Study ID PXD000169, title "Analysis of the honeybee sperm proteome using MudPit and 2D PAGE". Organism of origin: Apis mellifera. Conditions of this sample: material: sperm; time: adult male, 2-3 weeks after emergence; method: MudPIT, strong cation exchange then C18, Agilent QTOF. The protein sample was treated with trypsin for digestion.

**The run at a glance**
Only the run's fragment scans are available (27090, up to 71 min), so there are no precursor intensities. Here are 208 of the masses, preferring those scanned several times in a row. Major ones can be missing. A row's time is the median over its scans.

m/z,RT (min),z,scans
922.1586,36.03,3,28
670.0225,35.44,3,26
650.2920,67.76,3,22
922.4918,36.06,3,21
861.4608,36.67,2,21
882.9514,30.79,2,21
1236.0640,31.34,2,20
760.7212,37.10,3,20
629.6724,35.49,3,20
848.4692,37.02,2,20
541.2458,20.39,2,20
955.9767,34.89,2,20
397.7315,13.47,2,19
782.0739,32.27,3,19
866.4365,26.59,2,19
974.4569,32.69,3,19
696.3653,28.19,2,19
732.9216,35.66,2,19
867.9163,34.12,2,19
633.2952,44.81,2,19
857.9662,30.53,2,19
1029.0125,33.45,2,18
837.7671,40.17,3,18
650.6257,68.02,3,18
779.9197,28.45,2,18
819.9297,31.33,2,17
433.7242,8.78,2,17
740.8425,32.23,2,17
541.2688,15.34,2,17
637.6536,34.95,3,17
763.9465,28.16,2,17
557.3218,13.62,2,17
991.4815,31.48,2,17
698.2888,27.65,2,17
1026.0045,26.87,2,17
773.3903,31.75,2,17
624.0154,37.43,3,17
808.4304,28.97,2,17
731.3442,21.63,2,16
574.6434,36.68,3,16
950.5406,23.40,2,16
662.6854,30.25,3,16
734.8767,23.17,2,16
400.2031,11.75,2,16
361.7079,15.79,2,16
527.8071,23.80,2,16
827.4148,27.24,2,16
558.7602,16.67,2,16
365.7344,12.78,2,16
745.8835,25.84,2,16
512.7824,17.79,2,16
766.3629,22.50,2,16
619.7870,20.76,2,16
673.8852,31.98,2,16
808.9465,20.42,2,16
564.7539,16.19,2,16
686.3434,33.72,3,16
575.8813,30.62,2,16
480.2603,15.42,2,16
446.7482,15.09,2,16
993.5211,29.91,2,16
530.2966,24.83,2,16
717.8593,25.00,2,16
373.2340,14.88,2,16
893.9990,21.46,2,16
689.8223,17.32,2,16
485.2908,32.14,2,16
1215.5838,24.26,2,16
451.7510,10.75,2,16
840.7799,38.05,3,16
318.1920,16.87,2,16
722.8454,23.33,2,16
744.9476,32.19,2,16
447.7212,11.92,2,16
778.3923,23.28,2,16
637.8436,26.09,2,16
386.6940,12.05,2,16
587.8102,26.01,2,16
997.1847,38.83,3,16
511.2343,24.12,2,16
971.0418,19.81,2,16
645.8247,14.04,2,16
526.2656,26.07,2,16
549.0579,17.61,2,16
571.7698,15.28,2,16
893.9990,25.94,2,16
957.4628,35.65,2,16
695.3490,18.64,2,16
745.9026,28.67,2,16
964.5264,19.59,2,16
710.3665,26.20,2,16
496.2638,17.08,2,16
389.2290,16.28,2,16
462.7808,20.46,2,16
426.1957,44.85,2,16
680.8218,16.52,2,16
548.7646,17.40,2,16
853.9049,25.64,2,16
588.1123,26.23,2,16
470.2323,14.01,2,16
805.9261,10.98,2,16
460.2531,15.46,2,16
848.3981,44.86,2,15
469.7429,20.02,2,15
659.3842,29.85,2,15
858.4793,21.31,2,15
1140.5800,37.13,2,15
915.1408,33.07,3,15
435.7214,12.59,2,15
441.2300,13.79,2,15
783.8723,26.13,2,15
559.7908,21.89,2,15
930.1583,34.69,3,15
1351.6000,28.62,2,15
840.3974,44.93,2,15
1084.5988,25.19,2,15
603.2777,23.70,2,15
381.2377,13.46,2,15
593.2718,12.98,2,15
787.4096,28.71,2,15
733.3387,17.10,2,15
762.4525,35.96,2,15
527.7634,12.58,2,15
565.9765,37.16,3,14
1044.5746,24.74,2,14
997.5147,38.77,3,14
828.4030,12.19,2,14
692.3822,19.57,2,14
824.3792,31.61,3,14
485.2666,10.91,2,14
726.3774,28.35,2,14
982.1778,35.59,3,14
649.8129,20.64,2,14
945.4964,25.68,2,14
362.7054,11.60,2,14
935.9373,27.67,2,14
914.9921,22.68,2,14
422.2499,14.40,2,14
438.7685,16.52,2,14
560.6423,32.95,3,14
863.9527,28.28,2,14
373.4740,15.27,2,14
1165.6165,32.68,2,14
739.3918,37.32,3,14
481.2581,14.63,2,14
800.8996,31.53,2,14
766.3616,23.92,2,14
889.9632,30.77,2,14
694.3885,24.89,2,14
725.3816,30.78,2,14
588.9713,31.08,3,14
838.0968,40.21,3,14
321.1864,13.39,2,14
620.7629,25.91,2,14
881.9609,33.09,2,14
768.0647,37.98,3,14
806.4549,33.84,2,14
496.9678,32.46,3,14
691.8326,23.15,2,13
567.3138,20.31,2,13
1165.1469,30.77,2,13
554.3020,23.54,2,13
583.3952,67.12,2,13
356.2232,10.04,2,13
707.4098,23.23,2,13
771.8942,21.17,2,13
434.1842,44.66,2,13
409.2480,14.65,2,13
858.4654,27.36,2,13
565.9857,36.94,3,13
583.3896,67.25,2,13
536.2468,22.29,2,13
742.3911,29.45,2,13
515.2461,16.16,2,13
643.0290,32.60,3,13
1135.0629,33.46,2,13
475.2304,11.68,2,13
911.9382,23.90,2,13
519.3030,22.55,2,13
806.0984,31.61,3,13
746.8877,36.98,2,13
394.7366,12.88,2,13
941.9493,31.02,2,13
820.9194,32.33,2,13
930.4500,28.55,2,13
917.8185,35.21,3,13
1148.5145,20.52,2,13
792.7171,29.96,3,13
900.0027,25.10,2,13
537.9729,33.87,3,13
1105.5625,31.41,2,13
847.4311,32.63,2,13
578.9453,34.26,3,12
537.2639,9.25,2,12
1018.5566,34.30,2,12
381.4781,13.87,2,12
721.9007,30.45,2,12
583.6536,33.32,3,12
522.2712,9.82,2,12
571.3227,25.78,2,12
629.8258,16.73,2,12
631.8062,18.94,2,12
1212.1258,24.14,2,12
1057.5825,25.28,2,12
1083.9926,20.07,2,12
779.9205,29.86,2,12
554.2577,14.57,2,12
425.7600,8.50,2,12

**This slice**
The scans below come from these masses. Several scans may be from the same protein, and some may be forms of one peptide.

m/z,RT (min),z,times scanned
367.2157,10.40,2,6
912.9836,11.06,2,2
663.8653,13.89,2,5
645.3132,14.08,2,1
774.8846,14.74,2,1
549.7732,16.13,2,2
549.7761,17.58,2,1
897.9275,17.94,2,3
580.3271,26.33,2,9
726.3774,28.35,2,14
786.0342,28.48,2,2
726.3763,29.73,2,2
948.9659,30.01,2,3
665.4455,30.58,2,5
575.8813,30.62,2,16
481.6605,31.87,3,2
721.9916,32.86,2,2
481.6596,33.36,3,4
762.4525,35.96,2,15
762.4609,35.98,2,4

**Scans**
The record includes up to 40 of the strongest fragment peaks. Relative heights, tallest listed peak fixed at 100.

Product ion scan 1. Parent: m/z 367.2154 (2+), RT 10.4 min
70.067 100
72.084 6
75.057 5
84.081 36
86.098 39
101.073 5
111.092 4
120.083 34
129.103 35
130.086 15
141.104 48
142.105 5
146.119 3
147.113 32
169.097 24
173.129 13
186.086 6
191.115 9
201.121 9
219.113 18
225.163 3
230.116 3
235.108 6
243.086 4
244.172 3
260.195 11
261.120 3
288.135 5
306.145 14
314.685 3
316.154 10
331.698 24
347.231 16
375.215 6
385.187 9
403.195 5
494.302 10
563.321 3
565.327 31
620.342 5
Assigned peaks: {"147.11": "y1 +K", "260.20": "y2 +L", "347.23": "y3 +S", "494.30": "y4 +F", "565.33": "y5 +A", "331.70": "y6 2+ +P", "169.10": "b2 +AP", "129.10": "y1-H2O", "130.09": "y1-NH3", "141.10": "a2", "173.13": "internal SL-CO", "191.12": "internal AF-CO", "201.12": "internal SL", "219.11": "internal AF", "235.11": "internal FS", "288.14": "internal AFS-H2O", "306.15": "internal AFS", "403.20": "internal PAFS", "70.07": "P immonium", "84.08": "K-NH3 immonium", "86.10": "L/I immonium", "120.08": "F immonium", "142.11": "a2 M+1"}
Peptide call: APAFSLK 99%
Protein: Outer dense fiber protein 3 (LOC727524, A0A7M7MW54)

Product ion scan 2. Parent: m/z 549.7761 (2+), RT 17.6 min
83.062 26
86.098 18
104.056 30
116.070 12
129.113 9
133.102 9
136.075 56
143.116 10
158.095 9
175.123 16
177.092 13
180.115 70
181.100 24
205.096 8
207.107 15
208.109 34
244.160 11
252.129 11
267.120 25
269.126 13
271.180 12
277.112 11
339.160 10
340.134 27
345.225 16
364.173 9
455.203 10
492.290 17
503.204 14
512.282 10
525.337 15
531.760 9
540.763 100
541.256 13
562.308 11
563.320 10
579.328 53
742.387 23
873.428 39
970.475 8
Assigned peaks: {"175.12": "y1 +R", "345.23": "y3 +GI", "492.29": "y4 +F", "579.33": "y5 +S", "742.39": "y6 +Y", "873.43": "y7 +M", "970.48": "y8 +P", "158.10": "y1-NH3", "271.18": "y2-NH3", "562.31": "y5-NH3", "208.11": "b2-H2O", "340.13": "b3-NH3", "503.20": "b4-NH3", "540.76": "prec-H2O 2+", "541.26": "prec-NH3 2+", "205.10": "internal FG", "86.10": "L/I immonium", "129.11": "R immonium", "136.08": "Y immonium"}
Peptide call: QPMYSFGIR 99%
Protein: Outer dense fiber protein 3 (LOC727524, A0A7M7MW54)

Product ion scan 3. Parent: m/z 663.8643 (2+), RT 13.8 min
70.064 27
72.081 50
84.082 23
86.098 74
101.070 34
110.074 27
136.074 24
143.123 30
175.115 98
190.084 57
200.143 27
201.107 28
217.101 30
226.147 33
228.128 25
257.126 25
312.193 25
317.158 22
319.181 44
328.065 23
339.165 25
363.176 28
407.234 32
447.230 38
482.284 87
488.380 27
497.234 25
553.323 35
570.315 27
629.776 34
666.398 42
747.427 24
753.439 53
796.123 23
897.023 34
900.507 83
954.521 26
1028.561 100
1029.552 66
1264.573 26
Assigned peaks: {"175.12": "y1 +R", "482.28": "y4 +GIH", "553.32": "y5 +A", "666.40": "y6 +I", "753.44": "y7 +S", "900.51": "y8 +F", "1028.56": "y10 +GA", "954.52": "y9-NH3", "339.17": "b4-NH3", "257.13": "internal AQG", "72.08": "V immonium", "86.10": "L/I immonium", "101.07": "Q immonium", "110.07": "H immonium", "1029.55": "y10 M+1"}
Peptide call: VAQGAFSIAGIHR 99%
Protein: Outer dense fiber protein 3 (LOC727524, A0A7M7MW54)

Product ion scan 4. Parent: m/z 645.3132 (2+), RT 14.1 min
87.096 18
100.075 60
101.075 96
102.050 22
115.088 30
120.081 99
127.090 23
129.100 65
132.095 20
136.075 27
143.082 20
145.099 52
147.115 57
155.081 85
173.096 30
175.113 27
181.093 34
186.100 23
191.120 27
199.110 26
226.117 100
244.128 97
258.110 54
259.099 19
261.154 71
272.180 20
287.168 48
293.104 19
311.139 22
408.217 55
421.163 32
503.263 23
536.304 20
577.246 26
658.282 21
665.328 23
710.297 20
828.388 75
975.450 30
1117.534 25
Assigned peaks: {"147.12": "y1 +K", "261.15": "y2 +N", "408.22": "y3 +F", "536.30": "y4 +Q", "665.33": "y5 +E", "828.39": "y6 +Y", "975.45": "y7 +F", "1117.53": "y9 +AA", "173.10": "b2 +AT", "244.13": "b3 +A", "129.10": "y1-H2O", "155.08": "b2-H2O", "226.12": "b3-H2O", "145.10": "a2", "115.09": "internal AA-CO", "143.08": "internal AA", "258.11": "internal EQ", "311.14": "internal FY", "120.08": "F immonium", "136.08": "Y immonium"}
Peptide call: ATAAFYEQFNK 99%
Protein: RIB43A-like with coiled-coils protein 1 (724507, A0A7M7FXY1)

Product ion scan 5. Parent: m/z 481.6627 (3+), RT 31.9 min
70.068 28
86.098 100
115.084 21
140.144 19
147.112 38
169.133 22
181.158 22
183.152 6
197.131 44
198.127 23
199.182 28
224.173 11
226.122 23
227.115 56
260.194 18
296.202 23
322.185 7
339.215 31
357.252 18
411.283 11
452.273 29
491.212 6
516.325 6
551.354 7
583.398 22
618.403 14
Assigned peaks: {"147.11": "y1 +K", "260.19": "y2 +I", "357.25": "y3 +P", "583.40": "y5 +II", "199.18": "a2", "296.20": "internal PVV", "70.07": "P immonium", "86.10": "L/I immonium"}
Peptide call: ILPVVPQLIIPIK 90%
Protein: Parkin coregulated gene protein homolog (552767, A0A7M7R9L8)

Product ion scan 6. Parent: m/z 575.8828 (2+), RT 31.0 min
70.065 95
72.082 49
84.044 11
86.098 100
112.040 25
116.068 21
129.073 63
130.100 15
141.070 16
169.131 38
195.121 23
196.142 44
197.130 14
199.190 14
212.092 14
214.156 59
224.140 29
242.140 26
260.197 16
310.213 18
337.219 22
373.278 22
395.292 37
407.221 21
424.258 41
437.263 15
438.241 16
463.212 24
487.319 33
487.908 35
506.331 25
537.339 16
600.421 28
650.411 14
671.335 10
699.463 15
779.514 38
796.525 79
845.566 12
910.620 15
Assigned peaks: {"260.20": "y2 +LK", "373.28": "y3 +L", "487.32": "y4 +N", "600.42": "y5 +L", "699.46": "y6 +V", "796.53": "y7 +P", "242.14": "b2 +QI", "779.51": "y7-NH3", "224.14": "b2-H2O", "337.22": "b3-H2O", "214.16": "a2", "169.13": "internal PV-CO", "197.13": "internal PV", "310.21": "internal LPV", "424.26": "internal PVLN", "537.34": "internal PVLNL", "650.41": "internal PVLNLL", "70.07": "P immonium", "72.08": "V immonium", "84.04": "Q-NH3 immonium", "86.10": "L/I immonium"}
Peptide call: QILPVLNLLK 99%
Protein: Parkin coregulated gene protein homolog (552767, A0A7M7R9L8)

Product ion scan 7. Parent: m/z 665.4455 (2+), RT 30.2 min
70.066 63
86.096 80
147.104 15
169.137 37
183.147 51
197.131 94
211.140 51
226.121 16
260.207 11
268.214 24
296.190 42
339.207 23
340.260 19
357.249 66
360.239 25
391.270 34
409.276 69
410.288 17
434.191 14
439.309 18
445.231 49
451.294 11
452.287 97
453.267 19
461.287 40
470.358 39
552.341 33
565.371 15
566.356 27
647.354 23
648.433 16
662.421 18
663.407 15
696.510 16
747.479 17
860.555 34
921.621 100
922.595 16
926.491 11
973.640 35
Assigned peaks: {"260.21": "y2 +IK", "357.25": "y3 +P", "696.51": "y6 +LII", "921.62": "y8 +PQ", "211.14": "b2 +LP", "409.28": "b4 +VV", "747.48": "b7 +PQL", "860.56": "b8 +I", "973.64": "b9 +I", "391.27": "b4-H2O", "183.15": "a2", "169.14": "internal PV-CO", "197.13": "internal PV", "226.12": "internal PQ", "339.21": "internal PQL", "340.26": "internal LII", "452.29": "internal PQLI", "565.37": "internal PQLII", "662.42": "internal PQLIIP", "70.07": "P immonium", "86.10": "L/I immonium"}
Peptide call: LPVVPQLIIPIK 99%
Protein: Parkin coregulated gene protein homolog (552767, A0A7M7R9L8)

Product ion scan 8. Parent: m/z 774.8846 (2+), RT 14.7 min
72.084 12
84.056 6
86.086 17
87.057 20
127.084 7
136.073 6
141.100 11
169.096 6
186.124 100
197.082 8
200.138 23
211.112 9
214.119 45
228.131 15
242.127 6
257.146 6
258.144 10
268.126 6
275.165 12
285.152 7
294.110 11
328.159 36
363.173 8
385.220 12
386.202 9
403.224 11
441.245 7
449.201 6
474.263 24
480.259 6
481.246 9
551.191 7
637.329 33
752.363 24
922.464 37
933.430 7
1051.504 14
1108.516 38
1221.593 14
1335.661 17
Assigned peaks: {"275.17": "y2 +QK", "403.22": "y3 +Q", "474.26": "y4 +A", "637.33": "y5 +Y", "752.36": "y6 +D", "922.46": "y8 +GI", "1051.50": "y9 +E", "1108.52": "y10 +G", "1221.59": "y11 +L", "1335.66": "y12 +N", "214.12": "b2 +NV", "328.16": "b3 +N", "441.25": "b4 +L", "258.14": "y2-NH3", "385.22": "y3-H2O", "386.20": "y3-NH3", "480.26": "b5-H2O", "481.25": "b5-NH3", "87.06": "a1", "186.12": "a2", "200.14": "internal NL-CO", "228.13": "internal NL", "285.15": "internal NLG", "449.20": "internal GIDY", "72.08": "V immonium", "136.07": "Y immonium"}
Peptide call: NVNLGEGIDYAQQK 99%
Protein: Parkin coregulated gene protein homolog (552767, A0A7M7R9L8)

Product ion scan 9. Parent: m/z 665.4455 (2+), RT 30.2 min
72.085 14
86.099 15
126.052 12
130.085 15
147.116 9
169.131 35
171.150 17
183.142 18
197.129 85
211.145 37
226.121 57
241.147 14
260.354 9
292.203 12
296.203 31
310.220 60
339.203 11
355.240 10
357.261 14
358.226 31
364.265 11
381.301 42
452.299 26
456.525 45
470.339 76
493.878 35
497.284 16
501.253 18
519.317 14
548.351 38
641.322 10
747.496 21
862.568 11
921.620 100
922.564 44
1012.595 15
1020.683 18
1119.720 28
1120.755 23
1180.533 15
The same precursor as scan 7 and at about the same time. The peaks in common include scan 7's b2, b7 and y8.
Assigned peaks: {"147.12": "y1 +K", "357.26": "y3 +PI", "470.34": "y4 +I", "921.62": "y8", "1020.68": "y9 +V", "1119.72": "y10 +V", "211.15": "b2 +LP", "310.22": "b3 +V", "747.50": "b7", "130.09": "y1-NH3", "292.20": "b3-H2O", "183.14": "a2", "296.20": "internal PVV", "339.20": "internal PQL", "355.24": "internal QLI", "452.30": "internal PQLI", "86.10": "L/I immonium"}
Peptide call: LPVVPQLIIPIK 99%
Protein: Parkin coregulated gene protein homolog (552767, A0A7M7R9L8)

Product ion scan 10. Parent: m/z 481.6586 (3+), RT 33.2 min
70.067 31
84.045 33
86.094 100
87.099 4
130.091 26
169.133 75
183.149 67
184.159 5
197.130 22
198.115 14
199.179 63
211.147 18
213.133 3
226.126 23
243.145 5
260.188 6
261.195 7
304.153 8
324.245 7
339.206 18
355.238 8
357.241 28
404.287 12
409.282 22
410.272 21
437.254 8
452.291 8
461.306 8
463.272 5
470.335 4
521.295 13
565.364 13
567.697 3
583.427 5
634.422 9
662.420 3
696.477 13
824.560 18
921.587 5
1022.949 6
Assigned peaks: {"260.19": "y2 +IK", "357.24": "y3 +P", "470.34": "y4 +I", "583.43": "y5 +I", "696.48": "y6 +L", "824.56": "y7 +Q", "921.59": "y8 +P", "461.31": "y8 2+", "130.09": "y1-NH3", "199.18": "a2", "521.30": "internal PVVPQ", "565.36": "internal PQLII", "662.42": "internal PQLIIP", "70.07": "P immonium", "84.05": "Q-NH3 immonium", "86.09": "L/I immonium", "87.10": "L/I immonium M+1"}
Peptide call: ILPVVPQLIIPIK 99%
Protein: Parkin coregulated gene protein homolog (552767, A0A7M7R9L8)

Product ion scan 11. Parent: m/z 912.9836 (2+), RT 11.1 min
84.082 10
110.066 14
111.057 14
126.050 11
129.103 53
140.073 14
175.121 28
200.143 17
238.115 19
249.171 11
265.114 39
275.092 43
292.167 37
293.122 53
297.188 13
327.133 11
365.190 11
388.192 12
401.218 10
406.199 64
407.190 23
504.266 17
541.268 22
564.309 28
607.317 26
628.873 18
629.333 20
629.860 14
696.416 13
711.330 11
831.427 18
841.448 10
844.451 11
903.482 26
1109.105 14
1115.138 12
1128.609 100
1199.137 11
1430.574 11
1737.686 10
Assigned peaks: {"175.12": "y1 +R", "607.32": "y5", "903.48": "y8 +PAK", "1128.61": "y10 +PQ", "628.87": "y11 2+ +K", "831.43": "y14 2+ +ELY", "293.12": "b2 +YE", "406.20": "b3 +L", "275.09": "b2-H2O", "388.19": "b3-H2O", "265.11": "a2", "200.14": "internal AK", "292.17": "internal YK", "297.19": "internal PAK", "84.08": "K-NH3 immonium"}
Peptide call: YELYKPQPAKPSTFR 99%
Protein: Parkin coregulated gene protein homolog (552767, A0A7M7R9L8)

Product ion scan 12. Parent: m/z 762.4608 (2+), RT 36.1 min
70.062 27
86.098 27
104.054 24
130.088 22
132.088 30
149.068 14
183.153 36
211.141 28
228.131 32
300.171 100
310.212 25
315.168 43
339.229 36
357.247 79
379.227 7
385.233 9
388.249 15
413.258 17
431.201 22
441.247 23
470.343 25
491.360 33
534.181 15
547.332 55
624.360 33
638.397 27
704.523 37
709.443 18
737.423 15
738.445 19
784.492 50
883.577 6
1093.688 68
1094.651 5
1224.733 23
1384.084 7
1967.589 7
Assigned peaks: {"357.25": "y3 +PLK", "470.34": "y4 +I", "784.49": "y7 +SNL", "883.58": "y8 +V", "1093.69": "y10 +PI", "1224.73": "y11 +M", "300.17": "b2 +IW", "431.20": "b3 +M", "130.09": "y1-NH3", "211.14": "internal PI", "228.13": "internal NL", "310.21": "internal PIV", "315.17": "internal SNL", "441.25": "internal MPIV", "624.36": "internal PIVSNL", "86.10": "L/I immonium", "104.05": "M immonium"}
Peptide call: IWMPIVSNLIPLK 90%
Protein: Uncharacterized protein LOC102655461 (102655461, A0A7M7LN51)

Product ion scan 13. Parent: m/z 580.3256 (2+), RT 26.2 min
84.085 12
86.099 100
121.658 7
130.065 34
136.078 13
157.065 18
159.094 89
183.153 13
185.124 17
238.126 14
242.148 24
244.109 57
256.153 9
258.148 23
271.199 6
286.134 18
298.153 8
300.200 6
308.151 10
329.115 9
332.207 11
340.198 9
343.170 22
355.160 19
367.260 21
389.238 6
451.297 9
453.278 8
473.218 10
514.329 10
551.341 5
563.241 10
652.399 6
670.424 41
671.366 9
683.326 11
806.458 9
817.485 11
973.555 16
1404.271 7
Assigned peaks: {"389.24": "y3 +LEK", "670.42": "y6 +PIA", "817.49": "y7 +F", "973.56": "y9 +GV", "244.11": "b2 +WG", "343.17": "b3 +V", "258.15": "y2-H2O", "652.40": "y6-H2O", "185.12": "internal IA", "86.10": "L/I immonium", "159.09": "W immonium"}
Peptide call: WGVFPIALEK 99%
Protein: Parkin coregulated gene protein homolog (552767, A0A7M7R9L8)

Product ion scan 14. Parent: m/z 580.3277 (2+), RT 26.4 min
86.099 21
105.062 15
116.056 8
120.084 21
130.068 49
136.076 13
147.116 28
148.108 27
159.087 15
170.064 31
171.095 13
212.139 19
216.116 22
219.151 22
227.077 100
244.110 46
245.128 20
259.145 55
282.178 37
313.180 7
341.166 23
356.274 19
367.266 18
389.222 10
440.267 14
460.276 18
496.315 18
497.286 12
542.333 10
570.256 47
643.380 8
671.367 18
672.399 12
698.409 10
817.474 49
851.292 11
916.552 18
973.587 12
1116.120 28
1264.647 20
Assigned peaks: {"147.12": "y1 +K", "460.28": "y4 +ALE", "817.47": "y7 +FPI", "916.55": "y8 +V", "973.59": "y9 +G", "244.11": "b2 +WG", "159.09": "a1", "216.12": "a2", "282.18": "internal PIA", "86.10": "L/I immonium", "120.08": "F immonium"}
Peptide call: WGVFPIALEK 99%
Protein: Parkin coregulated gene protein homolog (552767, A0A7M7R9L8)

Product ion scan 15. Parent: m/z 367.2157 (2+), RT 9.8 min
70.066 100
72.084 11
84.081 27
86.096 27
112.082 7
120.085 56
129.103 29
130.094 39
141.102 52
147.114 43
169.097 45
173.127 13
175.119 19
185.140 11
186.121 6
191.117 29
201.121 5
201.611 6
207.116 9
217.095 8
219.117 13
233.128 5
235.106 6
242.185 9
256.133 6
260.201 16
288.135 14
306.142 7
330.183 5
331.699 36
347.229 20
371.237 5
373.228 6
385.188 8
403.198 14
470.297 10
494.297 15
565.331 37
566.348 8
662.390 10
Same precursor as scan 1. The peaks in common include that scan's b2, y1, y2, y3, y4, y5 and y6 2+.
Assigned peaks: {"147.11": "y1 +K", "260.20": "y2 +L", "347.23": "y3 +S", "494.30": "y4 +F", "565.33": "y5 +A", "662.39": "y6 +P", "331.70": "y6 2+", "169.10": "b2 +AP", "129.10": "y1-H2O", "242.19": "y2-H2O", "141.10": "a2", "173.13": "internal SL-CO", "191.12": "internal AF-CO", "201.12": "internal SL", "207.12": "internal FS-CO", "217.10": "internal FS-H2O", "219.12": "internal AF", "235.11": "internal FS", "288.14": "internal AFS-H2O", "306.14": "internal AFS", "403.20": "internal PAFS", "70.07": "P immonium", "84.08": "K-NH3 immonium", "86.10": "L/I immonium"}
Peptide call: APAFSLK 99%
Protein: Outer dense fiber protein 3 (LOC727524, A0A7M7MW54)

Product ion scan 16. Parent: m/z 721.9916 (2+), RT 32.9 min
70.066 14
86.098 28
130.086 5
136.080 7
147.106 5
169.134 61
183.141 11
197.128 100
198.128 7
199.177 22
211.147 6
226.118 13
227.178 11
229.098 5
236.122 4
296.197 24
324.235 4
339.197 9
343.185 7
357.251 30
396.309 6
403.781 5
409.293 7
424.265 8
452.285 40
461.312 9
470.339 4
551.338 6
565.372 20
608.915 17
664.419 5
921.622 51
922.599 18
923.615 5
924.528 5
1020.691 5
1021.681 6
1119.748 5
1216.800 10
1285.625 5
Against scan 7, the neutral mass is about 113.09 Da heavier. Shared peaks include that scan's y3 and y8. Moved by the same mass: that scan's b2 to 324.24 (b3 here).
Assigned peaks: {"357.25": "y3 +PIK", "470.34": "y4 +I", "921.62": "y8", "461.31": "y8 2+", "1020.69": "y9 +V", "1119.75": "y10 +V", "1216.80": "y11 +P", "608.92": "y11 2+", "227.18": "b2 +IL", "324.24": "b3 +P", "130.09": "y1-NH3", "199.18": "a2", "296.20": "internal PVV", "424.27": "internal VVPQ", "452.29": "internal PQLI", "565.37": "internal PQLII", "70.07": "P immonium", "86.10": "L/I immonium", "1021.68": "y9 M+1"}
Peptide call: ILPVVPQLIIPIK 99%
Protein: Parkin coregulated gene protein homolog (552767, A0A7M7R9L8)

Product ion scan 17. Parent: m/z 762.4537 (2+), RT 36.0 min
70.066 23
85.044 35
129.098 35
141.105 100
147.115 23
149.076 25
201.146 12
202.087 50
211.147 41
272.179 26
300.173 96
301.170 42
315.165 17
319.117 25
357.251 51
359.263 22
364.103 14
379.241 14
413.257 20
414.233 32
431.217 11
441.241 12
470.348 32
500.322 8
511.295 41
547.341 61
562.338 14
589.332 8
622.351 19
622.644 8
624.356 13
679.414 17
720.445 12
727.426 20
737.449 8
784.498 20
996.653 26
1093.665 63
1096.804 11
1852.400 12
Same precursor as scan 12 and at about the same time. Shared peaks include that scan's b2, y3, y4, y7 and y10.
Assigned peaks: {"147.12": "y1 +K", "357.25": "y3 +PL", "470.35": "y4 +I", "784.50": "y7 +SNL", "996.65": "y9 +IV", "1093.67": "y10 +P", "547.34": "y10 2+", "300.17": "b2 +IW", "431.22": "b3 +M", "272.18": "a2", "315.17": "internal SNL", "414.23": "internal IVSN", "511.30": "internal PIVSN", "70.07": "P immonium"}
Peptide call: IWMPIVSNLIPLK 99%
Protein: Uncharacterized protein LOC102655461 (102655461, A0A7M7LN51)

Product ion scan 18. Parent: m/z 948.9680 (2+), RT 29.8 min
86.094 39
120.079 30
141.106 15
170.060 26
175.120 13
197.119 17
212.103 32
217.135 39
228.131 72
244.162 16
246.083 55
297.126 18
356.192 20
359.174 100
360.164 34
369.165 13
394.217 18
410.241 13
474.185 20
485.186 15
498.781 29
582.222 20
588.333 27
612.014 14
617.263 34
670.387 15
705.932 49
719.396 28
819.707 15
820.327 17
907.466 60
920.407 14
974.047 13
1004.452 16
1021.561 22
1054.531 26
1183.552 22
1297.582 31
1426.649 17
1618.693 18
Assigned peaks: {"175.12": "y1 +R", "588.33": "y5", "719.40": "y6 +M", "907.47": "y8 +ST", "1054.53": "y9 +F", "1183.55": "y10 +E", "1297.58": "y11 +N", "359.17": "b3 +LMN", "217.14": "a2", "356.19": "internal NLQ", "86.09": "L/I immonium", "120.08": "F immonium"}
Peptide call: LMNLQNEFSTMINSVR 98%
Protein: (S)-3-amino-2-methylpropionate transaminase (LOC408955, A0A7M7R6J8)

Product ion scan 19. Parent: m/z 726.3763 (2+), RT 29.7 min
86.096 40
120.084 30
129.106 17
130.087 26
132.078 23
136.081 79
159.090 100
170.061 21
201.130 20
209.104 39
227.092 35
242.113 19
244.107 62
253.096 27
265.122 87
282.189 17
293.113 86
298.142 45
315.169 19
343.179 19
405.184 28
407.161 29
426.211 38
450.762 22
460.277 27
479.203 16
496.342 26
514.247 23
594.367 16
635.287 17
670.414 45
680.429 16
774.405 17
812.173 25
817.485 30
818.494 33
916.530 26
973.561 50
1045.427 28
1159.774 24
Against scan 13, the neutral mass is about 292.10 Da heavier. Recurring here: that scan's y6, y7 and y9. Moved by the same mass: scan 13's b3 to 635.29 (b5 here).
Assigned peaks: {"460.28": "y4", "670.41": "y6 +PI", "817.49": "y7 +F", "916.53": "y8 +V", "973.56": "y9 +G", "293.11": "b2 +YE", "479.20": "b3 +W", "635.29": "b5 +GV", "129.11": "y1-H2O", "130.09": "y1-NH3", "136.08": "a1", "265.12": "a2", "244.11": "internal WG", "343.18": "internal WGV", "86.10": "L/I immonium", "159.09": "W immonium"}
Peptide call: YEWGVFPIALEK 99%
Protein: Parkin coregulated gene protein homolog (552767, A0A7M7R9L8)

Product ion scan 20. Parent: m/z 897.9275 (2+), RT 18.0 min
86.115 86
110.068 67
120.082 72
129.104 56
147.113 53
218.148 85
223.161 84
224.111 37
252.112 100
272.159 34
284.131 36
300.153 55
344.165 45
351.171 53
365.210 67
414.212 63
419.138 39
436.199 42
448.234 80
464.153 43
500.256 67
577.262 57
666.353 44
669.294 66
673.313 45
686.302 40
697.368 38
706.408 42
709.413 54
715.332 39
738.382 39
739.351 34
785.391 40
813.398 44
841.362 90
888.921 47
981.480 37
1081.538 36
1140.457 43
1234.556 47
Assigned peaks: {"147.11": "y1 +K", "218.15": "y2 +A", "448.23": "y4 +TE", "981.48": "y9", "300.15": "b3 +ADI", "1234.56": "b11", "129.10": "y1-H2O", "739.35": "y13-H2O 2+", "272.16": "a3", "888.92": "prec-H2O 2+", "110.07": "H immonium", "120.08": "F immonium"}
Peptide call: ADIYN[Deamidated]HVTGDFLTEAK 50%; ADIYNHVTGDFLTEAK picked at isotope +1 10%
The extra dalton could be deamidation or an isotope peak.
Protein: RIB43A-like with coiled-coils protein 1 (724507, A0A7M7FXY1), if the peptide is right

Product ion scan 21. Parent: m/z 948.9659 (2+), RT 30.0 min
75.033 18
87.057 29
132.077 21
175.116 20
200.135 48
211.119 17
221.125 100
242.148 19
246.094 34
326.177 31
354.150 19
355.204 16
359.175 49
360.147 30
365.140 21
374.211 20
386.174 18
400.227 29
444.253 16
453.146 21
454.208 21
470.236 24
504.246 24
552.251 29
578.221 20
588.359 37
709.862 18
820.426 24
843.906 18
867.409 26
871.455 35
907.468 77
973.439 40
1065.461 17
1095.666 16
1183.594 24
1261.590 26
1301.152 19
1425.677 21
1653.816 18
The same precursor as scan 18 and at about the same time. The peaks in common include that scan's b3, y1 and y8.
Assigned peaks: {"175.12": "y1 +R", "588.36": "y5", "820.43": "y7 +TM", "907.47": "y8 +S", "1183.59": "y10 +EF", "1425.68": "y12 +QN", "359.18": "b3 +LMN", "973.44": "b8-NH3", "470.24": "internal NLQN", "87.06": "N immonium"}
Peptide call: LMNLQNEFSTMINSVR 90%
Protein: (S)-3-amino-2-methylpropionate transaminase (LOC408955, A0A7M7R6J8)

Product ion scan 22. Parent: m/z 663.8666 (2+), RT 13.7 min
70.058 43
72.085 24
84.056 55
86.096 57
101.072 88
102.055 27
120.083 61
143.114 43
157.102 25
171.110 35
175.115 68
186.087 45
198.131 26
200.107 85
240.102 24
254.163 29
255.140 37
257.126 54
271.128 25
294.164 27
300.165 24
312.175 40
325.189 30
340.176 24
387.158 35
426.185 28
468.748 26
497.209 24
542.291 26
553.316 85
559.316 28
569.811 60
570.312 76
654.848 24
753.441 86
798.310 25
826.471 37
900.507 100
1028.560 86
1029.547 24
Same precursor as scan 3 and at about the same time. Recurring here: that scan's y1, y5, y7, y8 and y10.
Assigned peaks: {"175.12": "y1 +R", "312.18": "y2 +H", "553.32": "y5 +AGI", "753.44": "y7 +SI", "900.51": "y8 +F", "1028.56": "y10 +GA", "171.11": "b2 +VA", "294.16": "y2-H2O", "325.19": "y6-NH3 2+", "569.81": "y11-H2O 2+", "570.31": "y11-NH3 2+", "143.11": "a2", "654.85": "prec-H2O 2+", "186.09": "internal QG", "257.13": "internal AQG", "86.10": "L/I immonium", "101.07": "Q immonium", "120.08": "F immonium", "1029.55": "y10 M+1"}
Peptide call: VAQGAFSIAGIHR 99%
Protein: Outer dense fiber protein 3 (LOC727524, A0A7M7MW54)

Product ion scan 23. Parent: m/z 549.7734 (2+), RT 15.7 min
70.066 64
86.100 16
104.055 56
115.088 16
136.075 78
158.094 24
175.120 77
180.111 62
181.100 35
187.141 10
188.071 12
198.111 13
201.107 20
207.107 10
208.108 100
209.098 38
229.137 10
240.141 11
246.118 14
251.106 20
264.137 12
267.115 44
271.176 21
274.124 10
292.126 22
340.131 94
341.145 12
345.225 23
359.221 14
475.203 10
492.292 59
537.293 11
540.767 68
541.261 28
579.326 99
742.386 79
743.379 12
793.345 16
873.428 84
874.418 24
Same precursor as scan 2, but 2 min earlier. The peaks in common include scan 2's y1, y3, y4, y5, y6 and y7.
Assigned peaks: {"175.12": "y1 +R", "345.23": "y3 +GI", "492.29": "y4 +F", "579.33": "y5 +S", "742.39": "y6 +Y", "873.43": "y7 +M", "158.09": "y1-NH3", "271.18": "y2-NH3", "208.11": "b2-H2O", "340.13": "b3-NH3", "540.77": "prec-H2O 2+", "541.26": "prec-NH3 2+", "251.11": "internal YS", "292.13": "internal SFG", "70.07": "P immonium", "104.06": "M immonium", "136.08": "Y immonium", "743.38": "y6 M+1", "874.42": "y7 M+1"}
Peptide call: QPMYSFGIR 98%
Protein: Outer dense fiber protein 3 (LOC727524, A0A7M7MW54)

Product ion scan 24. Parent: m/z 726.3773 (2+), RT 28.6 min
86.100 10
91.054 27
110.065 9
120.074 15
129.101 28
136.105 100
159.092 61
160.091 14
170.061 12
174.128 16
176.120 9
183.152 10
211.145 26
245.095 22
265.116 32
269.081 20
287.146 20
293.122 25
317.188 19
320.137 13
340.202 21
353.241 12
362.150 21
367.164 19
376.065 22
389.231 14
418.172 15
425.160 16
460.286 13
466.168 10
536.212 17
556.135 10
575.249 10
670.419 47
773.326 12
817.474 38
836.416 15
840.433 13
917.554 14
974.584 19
Same precursor as scan 19. Shared peaks include scan 19's y4, y6 and y7.
Assigned peaks: {"389.23": "y3 +LEK", "460.29": "y4 +A", "670.42": "y6 +PI", "817.47": "y7 +F", "293.12": "b2 +YE", "536.21": "b4 +WG", "129.10": "y1-H2O", "265.12": "a2", "159.09": "W immonium"}
Peptide call: YEWGVFPIALEK 99%
Protein: Parkin coregulated gene protein homolog (552767, A0A7M7R9L8)

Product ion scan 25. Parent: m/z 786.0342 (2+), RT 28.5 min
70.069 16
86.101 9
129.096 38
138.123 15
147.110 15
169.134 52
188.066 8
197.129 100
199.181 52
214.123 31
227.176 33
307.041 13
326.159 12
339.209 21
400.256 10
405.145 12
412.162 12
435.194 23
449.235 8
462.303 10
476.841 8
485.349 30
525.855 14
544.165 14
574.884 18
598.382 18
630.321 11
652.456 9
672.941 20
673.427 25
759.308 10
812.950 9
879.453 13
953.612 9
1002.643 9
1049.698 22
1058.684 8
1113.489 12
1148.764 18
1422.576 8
Relative to scan 16, this peptide measures about 128.09 Da heavier. Shared peaks include scan 16's b2. Moved by the same mass: that scan's y3 to 485.35 (y4 here), y8 to 1049.70 (y9 here), y9 to 1148.76 (y10 here).
Assigned peaks: {"147.11": "y1 +K", "485.35": "y4 +PIK", "476.84": "y8 2+", "1049.70": "y9 +P", "1148.76": "y10 +V", "574.88": "y10 2+", "672.94": "y12 2+ +PV", "227.18": "b2 +IL", "199.18": "a2"}
Peptide call: ILPVVPQLIIPIKK 90%
Protein: Parkin coregulated gene protein homolog (552767, A0A7M7R9L8)

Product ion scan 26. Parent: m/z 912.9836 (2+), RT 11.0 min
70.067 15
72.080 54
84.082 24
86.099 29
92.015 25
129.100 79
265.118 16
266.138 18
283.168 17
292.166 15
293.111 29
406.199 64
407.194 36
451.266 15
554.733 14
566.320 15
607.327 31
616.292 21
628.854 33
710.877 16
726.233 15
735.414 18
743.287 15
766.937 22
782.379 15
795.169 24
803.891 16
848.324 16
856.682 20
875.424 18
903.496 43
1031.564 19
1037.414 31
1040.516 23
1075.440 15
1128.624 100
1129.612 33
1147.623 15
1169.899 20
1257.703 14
Same precursor as scan 11 and at about the same time. Recurring here: scan 11's b3, y5, y8 and y10.
Assigned peaks: {"607.33": "y5", "735.41": "y6 +K", "903.50": "y8 +PA", "1031.56": "y9 +Q", "1128.62": "y10 +P", "628.85": "y11 2+ +K", "766.94": "y13 2+ +LY", "293.11": "b2 +YE", "406.20": "b3 +L", "265.12": "a2", "451.27": "internal KPQP", "70.07": "P immonium", "84.08": "K-NH3 immonium", "86.10": "L/I immonium", "1129.61": "y10 M+1"}
Peptide call: YELYKPQPAKPSTFR 99%
Protein: Parkin coregulated gene protein homolog (552767, A0A7M7R9L8)

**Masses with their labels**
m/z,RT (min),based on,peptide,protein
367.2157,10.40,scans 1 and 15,APAFSLK,Outer dense fiber protein 3 (A0A7M7MW54)
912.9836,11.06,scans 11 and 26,YELYKPQPAKPSTFR,Parkin coregulated gene protein homolog (A0A7M7R9L8)
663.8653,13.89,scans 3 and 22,VAQGAFSIAGIHR,Outer dense fiber protein 3 (A0A7M7MW54)
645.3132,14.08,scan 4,ATAAFYEQFNK,RIB43A-like with coiled-coils protein 1 (A0A7M7FXY1)
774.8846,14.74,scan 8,NVNLGEGIDYAQQK,Parkin coregulated gene protein homolog (A0A7M7R9L8)
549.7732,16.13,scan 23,QPMYSFGIR,Outer dense fiber protein 3 (A0A7M7MW54)
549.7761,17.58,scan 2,QPMYSFGIR,Outer dense fiber protein 3 (A0A7M7MW54)
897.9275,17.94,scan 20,ADIYN[Deamidated]HVTGDFLTEAK (only a guess),"RIB43A-like with coiled-coils protein 1 (A0A7M7FXY1), if the peptide is right"
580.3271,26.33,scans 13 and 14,WGVFPIALEK,Parkin coregulated gene protein homolog (A0A7M7R9L8)
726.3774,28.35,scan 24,YEWGVFPIALEK,Parkin coregulated gene protein homolog (A0A7M7R9L8)
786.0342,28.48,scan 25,ILPVVPQLIIPIKK,Parkin coregulated gene protein homolog (A0A7M7R9L8)
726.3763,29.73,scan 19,YEWGVFPIALEK,Parkin coregulated gene protein homolog (A0A7M7R9L8)
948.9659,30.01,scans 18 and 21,LMNLQNEFSTMINSVR,(S)-3-amino-2-methylpropionate transaminase (A0A7M7R6J8)
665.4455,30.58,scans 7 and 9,LPVVPQLIIPIK,Parkin coregulated gene protein homolog (A0A7M7R9L8)
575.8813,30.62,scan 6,QILPVLNLLK,Parkin coregulated gene protein homolog (A0A7M7R9L8)
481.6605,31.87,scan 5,ILPVVPQLIIPIK,Parkin coregulated gene protein homolog (A0A7M7R9L8)
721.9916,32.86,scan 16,ILPVVPQLIIPIK,Parkin coregulated gene protein homolog (A0A7M7R9L8)
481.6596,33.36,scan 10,ILPVVPQLIIPIK,Parkin coregulated gene protein homolog (A0A7M7R9L8)
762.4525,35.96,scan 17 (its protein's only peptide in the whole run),IWMPIVSNLIPLK,Uncharacterized protein LOC102655461 (A0A7M7LN51) (rests on one peptide)
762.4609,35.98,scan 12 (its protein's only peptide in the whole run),IWMPIVSNLIPLK,Uncharacterized protein LOC102655461 (A0A7M7LN51) (rests on one peptide)

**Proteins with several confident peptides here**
- Scans 1, 2, 3, 15, 22 and 23: 3 peptides of Outer dense fiber protein 3 (LOC727524, A0A7M7MW54). These scans cover residues 63-75, 100-106 and 132-140 of its 155 residues.
- Scans 5, 6, 7, 8, 9, 10, 11, 13, 14, 16, 19, 24, 25 and 26: 8 peptides of Parkin coregulated gene protein homolog (552767, A0A7M7R9L8). These scans cover residues 46-60, 63-74, 129-142, 179-188 and 191-204 of its 244 residues.